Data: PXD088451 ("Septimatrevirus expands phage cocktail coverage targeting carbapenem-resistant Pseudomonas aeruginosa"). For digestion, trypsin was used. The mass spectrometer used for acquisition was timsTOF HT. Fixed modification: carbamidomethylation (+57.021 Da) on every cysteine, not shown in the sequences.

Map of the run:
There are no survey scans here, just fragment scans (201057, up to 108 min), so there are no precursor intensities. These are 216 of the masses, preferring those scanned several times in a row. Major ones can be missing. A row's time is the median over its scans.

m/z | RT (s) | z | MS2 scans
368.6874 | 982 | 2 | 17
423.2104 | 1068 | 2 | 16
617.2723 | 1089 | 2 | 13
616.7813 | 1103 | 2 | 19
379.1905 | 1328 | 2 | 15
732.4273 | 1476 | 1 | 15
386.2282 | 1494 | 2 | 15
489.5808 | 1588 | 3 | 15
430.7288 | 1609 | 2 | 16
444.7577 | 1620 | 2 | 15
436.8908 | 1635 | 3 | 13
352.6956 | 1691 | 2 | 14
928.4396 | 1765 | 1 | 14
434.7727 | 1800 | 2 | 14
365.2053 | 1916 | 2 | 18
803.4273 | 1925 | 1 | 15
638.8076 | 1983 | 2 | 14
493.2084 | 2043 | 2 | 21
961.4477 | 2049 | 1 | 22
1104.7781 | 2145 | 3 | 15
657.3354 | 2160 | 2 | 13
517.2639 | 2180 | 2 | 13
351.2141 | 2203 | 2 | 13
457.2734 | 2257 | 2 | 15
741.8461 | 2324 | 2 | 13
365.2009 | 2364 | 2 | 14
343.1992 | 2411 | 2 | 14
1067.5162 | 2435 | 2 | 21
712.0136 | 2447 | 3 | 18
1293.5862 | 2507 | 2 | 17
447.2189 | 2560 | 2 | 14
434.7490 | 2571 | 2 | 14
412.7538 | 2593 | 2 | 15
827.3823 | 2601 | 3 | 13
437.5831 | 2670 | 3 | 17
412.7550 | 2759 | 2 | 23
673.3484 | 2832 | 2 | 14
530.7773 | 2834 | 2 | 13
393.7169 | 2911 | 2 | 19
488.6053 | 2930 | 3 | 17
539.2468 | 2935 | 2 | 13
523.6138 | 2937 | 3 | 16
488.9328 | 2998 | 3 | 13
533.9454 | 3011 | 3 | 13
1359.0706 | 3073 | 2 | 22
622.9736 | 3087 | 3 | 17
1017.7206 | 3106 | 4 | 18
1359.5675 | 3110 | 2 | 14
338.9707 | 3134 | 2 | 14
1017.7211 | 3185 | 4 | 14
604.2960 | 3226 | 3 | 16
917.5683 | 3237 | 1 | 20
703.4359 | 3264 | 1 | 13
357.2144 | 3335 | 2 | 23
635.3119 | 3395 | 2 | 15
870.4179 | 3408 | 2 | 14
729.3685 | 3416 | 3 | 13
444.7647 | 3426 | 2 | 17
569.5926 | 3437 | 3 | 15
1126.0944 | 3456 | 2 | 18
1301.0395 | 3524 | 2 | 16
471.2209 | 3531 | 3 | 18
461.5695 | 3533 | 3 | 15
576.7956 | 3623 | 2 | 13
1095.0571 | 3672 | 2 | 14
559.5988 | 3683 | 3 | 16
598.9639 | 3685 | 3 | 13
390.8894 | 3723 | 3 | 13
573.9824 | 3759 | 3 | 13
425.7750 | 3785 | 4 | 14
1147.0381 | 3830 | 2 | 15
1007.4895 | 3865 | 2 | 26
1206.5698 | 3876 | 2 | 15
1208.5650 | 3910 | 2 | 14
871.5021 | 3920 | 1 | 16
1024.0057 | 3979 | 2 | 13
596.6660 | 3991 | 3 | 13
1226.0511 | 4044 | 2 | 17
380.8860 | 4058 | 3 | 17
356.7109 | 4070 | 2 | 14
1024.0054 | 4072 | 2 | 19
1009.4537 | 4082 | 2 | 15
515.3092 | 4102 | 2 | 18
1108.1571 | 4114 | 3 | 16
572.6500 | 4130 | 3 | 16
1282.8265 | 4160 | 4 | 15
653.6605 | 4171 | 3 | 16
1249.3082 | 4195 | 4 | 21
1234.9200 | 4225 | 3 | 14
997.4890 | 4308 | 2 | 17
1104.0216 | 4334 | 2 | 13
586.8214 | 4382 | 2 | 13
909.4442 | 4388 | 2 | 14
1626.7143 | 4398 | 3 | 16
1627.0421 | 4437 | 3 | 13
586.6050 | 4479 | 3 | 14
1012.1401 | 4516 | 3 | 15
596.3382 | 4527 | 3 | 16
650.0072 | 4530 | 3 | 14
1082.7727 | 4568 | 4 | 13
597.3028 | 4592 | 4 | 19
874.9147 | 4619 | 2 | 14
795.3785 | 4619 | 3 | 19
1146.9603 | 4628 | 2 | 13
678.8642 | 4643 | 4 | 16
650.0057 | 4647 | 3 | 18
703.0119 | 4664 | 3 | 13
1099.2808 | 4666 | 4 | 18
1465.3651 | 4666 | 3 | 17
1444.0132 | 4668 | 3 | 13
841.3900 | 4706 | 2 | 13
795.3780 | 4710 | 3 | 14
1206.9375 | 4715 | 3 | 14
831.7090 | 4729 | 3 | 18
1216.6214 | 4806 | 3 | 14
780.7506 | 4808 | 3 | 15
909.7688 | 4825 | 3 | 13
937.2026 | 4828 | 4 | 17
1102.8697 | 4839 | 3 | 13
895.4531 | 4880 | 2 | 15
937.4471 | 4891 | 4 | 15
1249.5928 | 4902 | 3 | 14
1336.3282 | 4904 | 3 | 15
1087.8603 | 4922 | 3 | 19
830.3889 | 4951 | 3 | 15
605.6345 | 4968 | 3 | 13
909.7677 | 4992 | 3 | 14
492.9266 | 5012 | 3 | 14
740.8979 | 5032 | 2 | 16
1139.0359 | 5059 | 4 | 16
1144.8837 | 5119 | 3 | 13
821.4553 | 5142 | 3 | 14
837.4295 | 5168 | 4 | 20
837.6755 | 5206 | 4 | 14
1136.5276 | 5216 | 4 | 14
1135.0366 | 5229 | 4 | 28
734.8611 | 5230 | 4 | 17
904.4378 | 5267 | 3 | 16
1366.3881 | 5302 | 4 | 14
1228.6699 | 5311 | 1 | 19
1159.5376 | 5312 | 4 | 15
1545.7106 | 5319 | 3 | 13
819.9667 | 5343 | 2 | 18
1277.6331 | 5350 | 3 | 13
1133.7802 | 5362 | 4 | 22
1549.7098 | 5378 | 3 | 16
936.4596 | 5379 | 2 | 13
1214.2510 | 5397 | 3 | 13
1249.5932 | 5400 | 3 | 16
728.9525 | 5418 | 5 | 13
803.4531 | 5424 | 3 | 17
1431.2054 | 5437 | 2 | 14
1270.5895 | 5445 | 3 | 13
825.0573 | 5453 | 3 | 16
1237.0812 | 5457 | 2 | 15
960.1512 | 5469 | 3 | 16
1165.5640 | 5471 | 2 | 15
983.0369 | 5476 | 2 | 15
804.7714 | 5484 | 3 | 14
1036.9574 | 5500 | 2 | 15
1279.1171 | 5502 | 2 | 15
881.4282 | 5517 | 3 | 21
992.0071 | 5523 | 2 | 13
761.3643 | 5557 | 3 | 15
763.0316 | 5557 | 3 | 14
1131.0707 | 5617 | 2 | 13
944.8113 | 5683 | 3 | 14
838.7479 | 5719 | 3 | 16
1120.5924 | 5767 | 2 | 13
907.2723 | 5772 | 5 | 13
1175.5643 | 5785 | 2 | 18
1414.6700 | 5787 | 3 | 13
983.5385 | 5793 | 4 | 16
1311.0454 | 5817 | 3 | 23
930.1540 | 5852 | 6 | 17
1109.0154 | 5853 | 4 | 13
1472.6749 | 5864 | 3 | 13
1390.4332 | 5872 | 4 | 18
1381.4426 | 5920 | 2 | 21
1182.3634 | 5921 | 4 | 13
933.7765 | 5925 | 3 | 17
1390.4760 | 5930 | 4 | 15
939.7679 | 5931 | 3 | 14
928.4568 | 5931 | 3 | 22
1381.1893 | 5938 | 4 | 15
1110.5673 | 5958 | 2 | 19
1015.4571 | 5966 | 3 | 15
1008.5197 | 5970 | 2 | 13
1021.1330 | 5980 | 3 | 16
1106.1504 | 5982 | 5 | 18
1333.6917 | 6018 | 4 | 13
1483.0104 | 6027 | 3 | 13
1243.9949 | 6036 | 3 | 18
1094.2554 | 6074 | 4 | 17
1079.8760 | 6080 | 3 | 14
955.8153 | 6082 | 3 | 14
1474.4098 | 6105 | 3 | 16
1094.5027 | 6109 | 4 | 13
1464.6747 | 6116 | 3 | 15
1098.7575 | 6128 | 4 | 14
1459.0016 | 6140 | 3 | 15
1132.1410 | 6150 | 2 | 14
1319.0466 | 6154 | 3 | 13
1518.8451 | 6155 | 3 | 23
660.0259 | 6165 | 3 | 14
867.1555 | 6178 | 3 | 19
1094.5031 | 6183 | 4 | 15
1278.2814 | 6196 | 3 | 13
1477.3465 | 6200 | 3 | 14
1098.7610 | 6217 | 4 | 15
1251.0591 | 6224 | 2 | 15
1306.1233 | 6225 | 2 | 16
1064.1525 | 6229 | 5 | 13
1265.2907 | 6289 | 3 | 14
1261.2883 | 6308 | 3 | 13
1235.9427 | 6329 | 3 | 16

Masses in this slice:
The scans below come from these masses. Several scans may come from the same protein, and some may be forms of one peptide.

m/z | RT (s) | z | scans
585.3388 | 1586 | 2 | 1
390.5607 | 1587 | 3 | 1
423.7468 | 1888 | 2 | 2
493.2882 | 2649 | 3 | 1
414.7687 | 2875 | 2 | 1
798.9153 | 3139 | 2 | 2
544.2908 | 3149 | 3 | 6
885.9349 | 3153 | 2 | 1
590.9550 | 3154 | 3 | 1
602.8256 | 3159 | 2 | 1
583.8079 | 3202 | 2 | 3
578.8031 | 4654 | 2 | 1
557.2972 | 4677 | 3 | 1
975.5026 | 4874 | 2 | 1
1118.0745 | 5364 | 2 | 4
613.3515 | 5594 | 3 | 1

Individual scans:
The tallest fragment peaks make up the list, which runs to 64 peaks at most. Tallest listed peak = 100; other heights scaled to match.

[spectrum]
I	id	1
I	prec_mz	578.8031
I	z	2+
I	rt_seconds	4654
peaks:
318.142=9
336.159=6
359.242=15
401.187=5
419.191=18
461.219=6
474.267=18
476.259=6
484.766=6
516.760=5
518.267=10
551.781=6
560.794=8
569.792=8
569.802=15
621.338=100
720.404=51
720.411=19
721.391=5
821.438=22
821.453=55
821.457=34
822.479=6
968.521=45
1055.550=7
Assigned peaks: 318.142 -> b3-H2O+ | 336.159 -> b3+ | 359.242 -> y3+ | 419.191 -> b4-H2O+ | 474.267 -> y4+ | 476.259 -> y8-NH3++ | 484.766 -> y8++ | 518.267 -> b5-H2O+ | 569.802 -> prec-H2O++ | 621.338 -> y5+ | 720.404 -> y6+ | 821.453 -> y7+ | 968.521 -> y8+ | 1055.550 -> y9+
Rank 1: TSFTVFDLAR (confidence 99%)

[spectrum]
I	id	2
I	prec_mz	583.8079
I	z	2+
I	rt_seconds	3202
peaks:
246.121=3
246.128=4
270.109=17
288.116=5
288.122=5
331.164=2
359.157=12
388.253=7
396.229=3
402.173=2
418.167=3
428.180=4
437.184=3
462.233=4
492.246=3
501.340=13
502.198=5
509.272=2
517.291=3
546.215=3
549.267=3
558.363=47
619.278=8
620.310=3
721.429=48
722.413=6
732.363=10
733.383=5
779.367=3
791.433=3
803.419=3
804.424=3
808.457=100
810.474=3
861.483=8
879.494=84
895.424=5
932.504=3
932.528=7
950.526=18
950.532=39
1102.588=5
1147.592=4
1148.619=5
Assigned peaks: 270.109 -> b3-H2O+ | 288.122 -> b3+ | 331.164 -> a4+ | 359.157 -> b4+ | 388.253 -> y3+ | 428.180 -> b5-H2O+ | 462.233 -> int(YGLQ) | 501.340 -> y4+ | 517.291 -> y10-H2O++ | 558.363 -> y5+ | 721.429 -> y6+ | 779.367 -> b8+ | 791.433 -> y7-NH3+ | 808.457 -> y7+ | 861.483 -> y8-H2O+ | 879.494 -> y8+ | 932.528 -> y9-H2O+ | 950.532 -> y9+
Rank 1: DTAASYGLQLK (confidence 99%)

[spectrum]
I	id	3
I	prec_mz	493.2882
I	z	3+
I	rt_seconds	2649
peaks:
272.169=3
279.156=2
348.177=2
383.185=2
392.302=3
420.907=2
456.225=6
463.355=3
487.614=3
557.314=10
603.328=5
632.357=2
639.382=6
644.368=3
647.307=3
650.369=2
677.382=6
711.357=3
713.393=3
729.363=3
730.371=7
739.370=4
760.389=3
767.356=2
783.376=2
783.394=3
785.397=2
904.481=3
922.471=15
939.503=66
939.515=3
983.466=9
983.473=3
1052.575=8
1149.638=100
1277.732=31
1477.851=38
Assigned peaks: 272.169 -> y2+ | 279.156 -> y4++ | 487.614 -> prec-NH3+++ | 557.314 -> y4+ | 639.382 -> y11++ | 711.357 -> y6-H2O+ | 729.363 -> y6+ | 922.471 -> y8-NH3+ | 939.503 -> y8+ | 1052.575 -> y9+ | 1149.638 -> y10+ | 1277.732 -> y11+ | 1477.851 -> prec+
Rank 1: SLKPIPIGDERPR (confidence 99%)

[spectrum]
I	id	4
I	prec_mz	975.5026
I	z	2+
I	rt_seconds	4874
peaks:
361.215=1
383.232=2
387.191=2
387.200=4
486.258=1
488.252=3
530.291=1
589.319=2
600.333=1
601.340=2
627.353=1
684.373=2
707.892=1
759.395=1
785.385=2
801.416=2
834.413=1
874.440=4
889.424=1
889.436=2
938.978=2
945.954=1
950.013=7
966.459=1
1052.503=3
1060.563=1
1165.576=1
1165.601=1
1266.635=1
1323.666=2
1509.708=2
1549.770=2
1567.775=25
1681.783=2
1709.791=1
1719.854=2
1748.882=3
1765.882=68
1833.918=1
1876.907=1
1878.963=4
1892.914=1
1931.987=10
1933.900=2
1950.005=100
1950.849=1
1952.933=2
Assigned peaks: 383.232 -> b4+ | 387.200 -> y3+ | 488.252 -> y4+ | 601.340 -> y5+ | 627.353 -> b6+ | 684.373 -> b7+ | 785.385 -> y7-NH3+ | 874.440 -> y16-H2O++ | 889.436 -> y8+ | 1052.503 -> y9+ | 1165.576 -> y10+ | 1266.635 -> y11+ | 1323.666 -> y12+ | 1549.770 -> y14-H2O+ | 1567.775 -> y14+ | 1765.882 -> y16+ | 1878.963 -> y17+ | 1950.005 -> prec+
Rank 1: ALPTPFGTIYSSNLTPDR (confidence 99%)

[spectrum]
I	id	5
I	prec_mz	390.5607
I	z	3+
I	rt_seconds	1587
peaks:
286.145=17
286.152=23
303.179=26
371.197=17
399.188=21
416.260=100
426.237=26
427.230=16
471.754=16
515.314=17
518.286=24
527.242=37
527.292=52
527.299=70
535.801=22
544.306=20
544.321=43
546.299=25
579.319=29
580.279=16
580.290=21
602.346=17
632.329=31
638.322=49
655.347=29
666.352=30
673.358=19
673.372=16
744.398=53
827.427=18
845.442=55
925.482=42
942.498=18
Assigned peaks: 286.152 -> y2-NH3+ | 303.179 -> y2+ | 399.188 -> int(PTAE) | 416.260 -> y3+ | 471.754 -> y8++ | 527.242 -> int(PTAEQ) | 527.292 -> y4-NH3+ | 535.801 -> y9++ | 544.321 -> y4+ | 655.347 -> y5-H2O+ | 673.358 -> y5+ | 744.398 -> y6+ | 827.427 -> y7-H2O+ | 845.442 -> y7+ | 925.482 -> y8-NH3+ | 942.498 -> y8+
Rank 1: VKPTAEQIQR (confidence 99%)

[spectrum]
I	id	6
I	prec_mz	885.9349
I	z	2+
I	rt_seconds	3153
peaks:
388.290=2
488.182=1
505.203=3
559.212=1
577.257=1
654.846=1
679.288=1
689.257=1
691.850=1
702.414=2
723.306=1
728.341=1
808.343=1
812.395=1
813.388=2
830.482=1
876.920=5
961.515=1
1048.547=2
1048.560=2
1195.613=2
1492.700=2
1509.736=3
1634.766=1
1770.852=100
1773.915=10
Assigned peaks: 388.290 -> y3+ | 488.182 -> b4-NH3+ | 505.203 -> b4+ | 559.212 -> b5-NH3+ | 702.414 -> y6+ | 723.306 -> b6+ | 812.395 -> y14++ | 830.482 -> y7+ | 876.920 -> prec-H2O++ | 961.515 -> y8+ | 1048.547 -> y9+ | 1195.613 -> y10+ | 1492.700 -> y13-NH3+ | 1509.736 -> y13+ | 1770.852 -> prec+
Rank 1: FNQDAFSMQQADLKK (confidence 99%)

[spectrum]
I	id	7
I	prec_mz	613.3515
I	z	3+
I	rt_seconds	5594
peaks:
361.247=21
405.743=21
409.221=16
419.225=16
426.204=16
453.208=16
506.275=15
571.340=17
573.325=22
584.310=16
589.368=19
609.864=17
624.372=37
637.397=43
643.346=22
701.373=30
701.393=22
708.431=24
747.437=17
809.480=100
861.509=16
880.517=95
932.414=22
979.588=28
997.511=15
Assigned peaks: 361.247 -> y3+ | 584.310 -> b6-H2O+ | 609.864 -> y12-H2O++ | 637.397 -> y5+ | 701.393 -> b7+ | 708.431 -> y6+ | 809.480 -> y7+ | 880.517 -> y8+ | 979.588 -> y9+
Rank 1: SAQTTLVASVATAYLTLK (confidence 90%)

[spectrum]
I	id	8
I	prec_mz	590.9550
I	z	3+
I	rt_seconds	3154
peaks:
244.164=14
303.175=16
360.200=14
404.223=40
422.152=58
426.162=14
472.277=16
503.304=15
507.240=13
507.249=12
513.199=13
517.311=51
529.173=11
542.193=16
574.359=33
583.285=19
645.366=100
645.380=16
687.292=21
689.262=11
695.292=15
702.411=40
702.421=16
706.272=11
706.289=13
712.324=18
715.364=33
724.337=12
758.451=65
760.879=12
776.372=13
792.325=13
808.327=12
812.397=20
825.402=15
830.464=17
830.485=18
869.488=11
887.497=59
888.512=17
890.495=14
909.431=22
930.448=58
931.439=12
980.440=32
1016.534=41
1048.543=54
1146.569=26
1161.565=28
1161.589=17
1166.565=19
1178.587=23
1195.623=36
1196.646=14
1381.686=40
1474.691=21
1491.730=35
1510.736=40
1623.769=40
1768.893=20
Same neutral mass as scan 6, at another charge and at about the same time. Shared peaks include scan 6's y6+, y7+, y9+, y10+ and y14++.
Assigned peaks: 574.359 -> y5+ | 702.411 -> y6+ | 706.289 -> b6-NH3+ | 792.325 -> b7-H2O+ | 812.397 -> y14++ | 830.464 -> y7+ | 1048.543 -> y9+ | 1178.587 -> y10-NH3+ | 1195.623 -> y10+ | 1381.686 -> y12+ | 1491.730 -> y13-H2O+ | 1623.769 -> y14+
Rank 1: FNQDAFSMQQADLKK (confidence 99%)
Probable co-eluting peptide: YEELQITAGR/2 at m/z 590.30, with 303.175 -> y3+ | 404.223 -> y4+ | 517.311 -> y5+ | 645.366 -> y6+ | 758.451 -> y7+ | 887.497 -> y8+ | 1016.534 -> y9+

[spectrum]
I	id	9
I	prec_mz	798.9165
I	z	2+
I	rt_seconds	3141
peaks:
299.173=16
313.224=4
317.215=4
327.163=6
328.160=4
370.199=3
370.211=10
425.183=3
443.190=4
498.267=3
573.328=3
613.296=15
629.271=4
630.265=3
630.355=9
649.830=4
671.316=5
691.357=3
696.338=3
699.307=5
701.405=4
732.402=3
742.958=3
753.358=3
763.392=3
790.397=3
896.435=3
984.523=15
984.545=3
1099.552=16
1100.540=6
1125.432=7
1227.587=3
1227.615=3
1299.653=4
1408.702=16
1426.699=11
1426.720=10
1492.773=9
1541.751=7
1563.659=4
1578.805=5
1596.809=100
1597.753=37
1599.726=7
Assigned peaks: 299.173 -> b3+ | 317.215 -> y3+ | 328.160 -> int(QAQ) | 370.211 -> b4+ | 443.190 -> int(QAQD) | 498.267 -> b5+ | 573.328 -> y6+ | 613.296 -> b6+ | 630.355 -> y7+ | 649.830 -> y13++ | 701.405 -> y8+ | 763.392 -> y15++ | 790.397 -> prec-NH3++ | 896.435 -> b8+ | 984.523 -> y10+ | 1099.552 -> y11+ | 1227.615 -> y12+ | 1408.702 -> y14-H2O+ | 1426.699 -> y14+ | 1596.809 -> prec+
Rank 1: AVQAQDWPAGGQALGK (confidence 99%)

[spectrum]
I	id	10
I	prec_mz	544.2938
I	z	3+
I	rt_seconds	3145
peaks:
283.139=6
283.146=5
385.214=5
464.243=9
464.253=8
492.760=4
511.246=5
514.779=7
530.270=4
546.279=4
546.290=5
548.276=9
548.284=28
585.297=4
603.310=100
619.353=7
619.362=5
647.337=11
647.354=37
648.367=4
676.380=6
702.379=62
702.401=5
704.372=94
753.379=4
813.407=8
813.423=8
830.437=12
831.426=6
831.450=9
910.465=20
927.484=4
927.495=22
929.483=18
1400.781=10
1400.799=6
Assigned peaks: 283.139 -> int(GPQ) | 464.253 -> y8++ | 492.760 -> y9++ | 514.779 -> b9++ | 530.270 -> b4-H2O+ | 546.290 -> y4+ | 548.284 -> b4+ | 585.297 -> y5-H2O+ | 603.310 -> y5+ | 619.353 -> a5+ | 647.354 -> b5+ | 676.380 -> a6+ | 702.379 -> y6+ | 704.372 -> b6+ | 813.407 -> y7-NH3+ | 830.437 -> y7+ | 910.465 -> y8-NH3+ | 927.484 -> y8+ | 929.483 -> b8+
Rank 1: RVEYVGPQVGEELR (confidence 99%)

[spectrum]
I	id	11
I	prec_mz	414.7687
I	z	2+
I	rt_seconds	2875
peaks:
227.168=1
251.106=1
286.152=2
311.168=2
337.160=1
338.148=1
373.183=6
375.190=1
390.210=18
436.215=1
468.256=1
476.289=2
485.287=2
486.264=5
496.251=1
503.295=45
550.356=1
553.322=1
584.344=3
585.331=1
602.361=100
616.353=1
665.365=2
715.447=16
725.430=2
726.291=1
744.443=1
Assigned peaks: 286.152 -> y2-NH3+ | 373.183 -> y3-NH3+ | 390.210 -> y3+ | 485.287 -> y4-H2O+ | 486.264 -> y4-NH3+ | 503.295 -> y4+ | 584.344 -> y5-H2O+ | 585.331 -> y5-NH3+ | 602.361 -> y5+ | 715.447 -> y6+
Rank 1: LIVLSQR (confidence 90%)

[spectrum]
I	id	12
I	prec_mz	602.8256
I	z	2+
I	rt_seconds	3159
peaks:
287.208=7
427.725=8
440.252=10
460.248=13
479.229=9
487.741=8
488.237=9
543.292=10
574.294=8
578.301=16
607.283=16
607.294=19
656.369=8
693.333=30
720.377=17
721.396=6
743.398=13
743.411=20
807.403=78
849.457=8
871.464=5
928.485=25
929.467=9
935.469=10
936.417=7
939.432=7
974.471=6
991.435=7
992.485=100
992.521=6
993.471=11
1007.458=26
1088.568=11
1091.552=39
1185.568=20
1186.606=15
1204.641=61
Assigned peaks: 460.248 -> y4+ | 487.741 -> y9-H2O++ | 488.237 -> y9-NH3++ | 543.292 -> y5-CH4SO+ | 607.283 -> y5+ | 656.369 -> y6-CH4SO+ | 720.377 -> y6+ | 807.403 -> y7+ | 871.464 -> y8-CH4SO+ | 928.485 -> y9-CH4SO+ | 935.469 -> y8+ | 974.471 -> y9-H2O+ | 992.485 -> y9+ | 1091.552 -> y10+ | 1204.641 -> prec+
Rank 1: LVGQSLM[Oxidation]DIGR (confidence 99%)

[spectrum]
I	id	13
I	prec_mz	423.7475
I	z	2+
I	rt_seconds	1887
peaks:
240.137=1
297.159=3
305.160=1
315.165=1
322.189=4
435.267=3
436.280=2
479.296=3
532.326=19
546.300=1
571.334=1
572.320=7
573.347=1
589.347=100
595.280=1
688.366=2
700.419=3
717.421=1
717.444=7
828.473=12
Assigned peaks: 240.137 -> b2-H2O+ | 297.159 -> b3-H2O+ | 305.160 -> y2-NH3+ | 315.165 -> b3+ | 322.189 -> y2+ | 435.267 -> y3+ | 532.326 -> y4+ | 572.320 -> y5-NH3+ | 589.347 -> y5+ | 700.419 -> y6-NH3+ | 717.444 -> y6+
Rank 1: EKGPIFR (confidence 99%)

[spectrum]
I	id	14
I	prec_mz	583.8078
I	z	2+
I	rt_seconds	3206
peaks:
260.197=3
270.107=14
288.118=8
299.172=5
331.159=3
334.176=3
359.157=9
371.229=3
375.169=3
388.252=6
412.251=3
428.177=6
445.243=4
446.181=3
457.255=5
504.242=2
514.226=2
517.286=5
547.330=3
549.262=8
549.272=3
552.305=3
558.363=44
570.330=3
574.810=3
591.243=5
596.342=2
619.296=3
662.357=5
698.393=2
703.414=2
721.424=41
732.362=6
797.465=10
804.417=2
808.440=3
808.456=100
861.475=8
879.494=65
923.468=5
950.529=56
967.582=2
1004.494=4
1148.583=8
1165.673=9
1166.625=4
Same precursor as scan 2 and at about the same time. Shared peaks include that scan's b3+, b4+, y3+, y5+, y6+, y7+, y8+ and y9+.
Assigned peaks: 260.197 -> y2+ | 270.107 -> b3-H2O+ | 288.118 -> b3+ | 299.172 -> int(GLQ) | 331.159 -> a4+ | 334.176 -> int(YGL) | 359.157 -> b4+ | 371.229 -> y3-NH3+ | 388.252 -> y3+ | 428.177 -> b5-H2O+ | 517.286 -> y10-H2O++ | 558.363 -> y5+ | 591.243 -> b6-H2O+ | 721.424 -> y6+ | 808.456 -> y7+ | 861.475 -> y8-H2O+ | 879.494 -> y8+ | 950.529 -> y9+
Rank 1: DTAASYGLQLK (confidence 99%)

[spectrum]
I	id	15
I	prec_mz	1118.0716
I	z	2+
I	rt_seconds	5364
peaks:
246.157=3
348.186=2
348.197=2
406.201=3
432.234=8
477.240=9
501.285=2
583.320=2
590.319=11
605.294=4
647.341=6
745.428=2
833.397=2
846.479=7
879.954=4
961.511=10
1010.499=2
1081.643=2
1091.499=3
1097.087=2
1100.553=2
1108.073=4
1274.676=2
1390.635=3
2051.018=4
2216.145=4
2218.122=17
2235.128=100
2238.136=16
Assigned peaks: 246.157 -> y2+ | 406.201 -> int(EYL) | 432.234 -> y3+ | 477.240 -> b4+ | 590.319 -> b5+ | 647.341 -> b6+ | 745.428 -> y6+ | 833.397 -> b8+ | 846.479 -> y7+ | 879.954 -> y16++ | 961.511 -> y8+ | 1274.676 -> y11+ | 2051.018 -> y18+ | 2235.128 -> prec+
Rank 1: IAEYLGADQEALDTSLLWAR (confidence 99%)

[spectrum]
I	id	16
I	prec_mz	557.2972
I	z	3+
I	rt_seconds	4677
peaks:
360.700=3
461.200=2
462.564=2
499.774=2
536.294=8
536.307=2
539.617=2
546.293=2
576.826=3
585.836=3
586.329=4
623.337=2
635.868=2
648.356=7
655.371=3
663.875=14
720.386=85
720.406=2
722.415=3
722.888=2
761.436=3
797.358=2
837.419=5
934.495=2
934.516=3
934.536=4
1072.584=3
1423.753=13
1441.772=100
Assigned peaks: 360.700 -> y6++ | 461.200 -> int(PFSE) | 536.294 -> y9++ | 576.826 -> y10-H2O++ | 585.836 -> y10++ | 623.337 -> y5+ | 655.371 -> y12-NH3++ | 663.875 -> y12++ | 720.386 -> y6+ | 837.419 -> b8+ | 934.516 -> y8+ | 1423.753 -> y13-H2O+ | 1441.772 -> y13+
Rank 1: DLDGVVHTIPFSEIK (confidence 99%)

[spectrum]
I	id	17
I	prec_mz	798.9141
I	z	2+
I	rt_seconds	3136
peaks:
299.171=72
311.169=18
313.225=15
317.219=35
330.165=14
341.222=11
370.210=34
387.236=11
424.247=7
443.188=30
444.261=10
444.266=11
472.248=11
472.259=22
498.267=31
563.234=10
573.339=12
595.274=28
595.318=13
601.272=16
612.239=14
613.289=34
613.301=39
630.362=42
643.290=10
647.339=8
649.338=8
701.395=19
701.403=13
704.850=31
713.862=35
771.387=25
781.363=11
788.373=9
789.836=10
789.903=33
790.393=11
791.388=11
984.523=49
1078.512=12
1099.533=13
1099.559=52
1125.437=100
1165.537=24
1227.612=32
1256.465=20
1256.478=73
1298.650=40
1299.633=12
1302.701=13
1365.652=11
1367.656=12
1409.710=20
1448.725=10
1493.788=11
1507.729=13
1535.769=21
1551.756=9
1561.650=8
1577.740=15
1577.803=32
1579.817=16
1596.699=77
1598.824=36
The same precursor as scan 9 and at about the same time. The peaks in common include scan 9's b6+, y3+, y6+, y7+, y8+, y10+, y11+ and y12+.
Assigned peaks: 299.171 -> b3+ | 317.219 -> y3+ | 370.210 -> b4+ | 443.188 -> int(QAQD) | 498.267 -> b5+ | 573.339 -> y6+ | 595.274 -> b6-H2O+ | 613.289 -> b6+ | 630.362 -> y7+ | 701.395 -> y8+ | 704.850 -> y14-H2O++ | 713.862 -> y14++ | 781.363 -> b7-H2O+ | 789.903 -> prec-H2O++ | 790.393 -> prec-NH3++ | 984.523 -> y10+ | 1099.559 -> y11+ | 1227.612 -> y12+ | 1298.650 -> y13+
Rank 1: AVQAQDWPAGGQALGK (confidence 99%)

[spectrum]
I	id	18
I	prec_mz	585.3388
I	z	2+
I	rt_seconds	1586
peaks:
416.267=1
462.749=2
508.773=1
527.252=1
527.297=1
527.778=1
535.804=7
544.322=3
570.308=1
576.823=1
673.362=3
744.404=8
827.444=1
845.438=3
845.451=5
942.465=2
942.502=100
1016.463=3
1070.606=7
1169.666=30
Same neutral mass as scan 5, at another charge and at about the same time. Shared peaks include that scan's y3+, y4+, y5+, y6+, y7+, y8+ and y9++.
Assigned peaks: 416.267 -> y3+ | 462.749 -> y8-H2O++ | 527.252 -> int(PTAEQ) | 527.297 -> y4-NH3+ | 535.804 -> y9++ | 544.322 -> y4+ | 576.823 -> prec-NH3++ | 673.362 -> y5+ | 744.404 -> y6+ | 827.444 -> y7-H2O+ | 845.451 -> y7+ | 942.502 -> y8+ | 1070.606 -> y9+ | 1169.666 -> prec+
Rank 1: VKPTAEQIQR (confidence 99%)

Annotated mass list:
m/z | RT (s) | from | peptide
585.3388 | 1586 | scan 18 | VKPTAEQIQR
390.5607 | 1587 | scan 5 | VKPTAEQIQR
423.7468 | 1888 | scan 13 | EKGPIFR
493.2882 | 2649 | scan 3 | SLKPIPIGDERPR
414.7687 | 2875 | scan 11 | LIVLSQR
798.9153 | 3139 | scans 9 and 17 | AVQAQDWPAGGQALGK
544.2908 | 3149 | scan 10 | RVEYVGPQVGEELR
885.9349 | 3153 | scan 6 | FNQDAFSMQQADLKK
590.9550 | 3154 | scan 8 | FNQDAFSMQQADLKK
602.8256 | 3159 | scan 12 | LVGQSLM[Oxidation]DIGR
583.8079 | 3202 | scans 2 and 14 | DTAASYGLQLK
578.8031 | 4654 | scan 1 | TSFTVFDLAR
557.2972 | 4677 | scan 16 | DLDGVVHTIPFSEIK
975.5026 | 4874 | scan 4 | ALPTPFGTIYSSNLTPDR
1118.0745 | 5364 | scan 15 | IAEYLGADQEALDTSLLWAR
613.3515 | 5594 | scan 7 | SAQTTLVASVATAYLTLK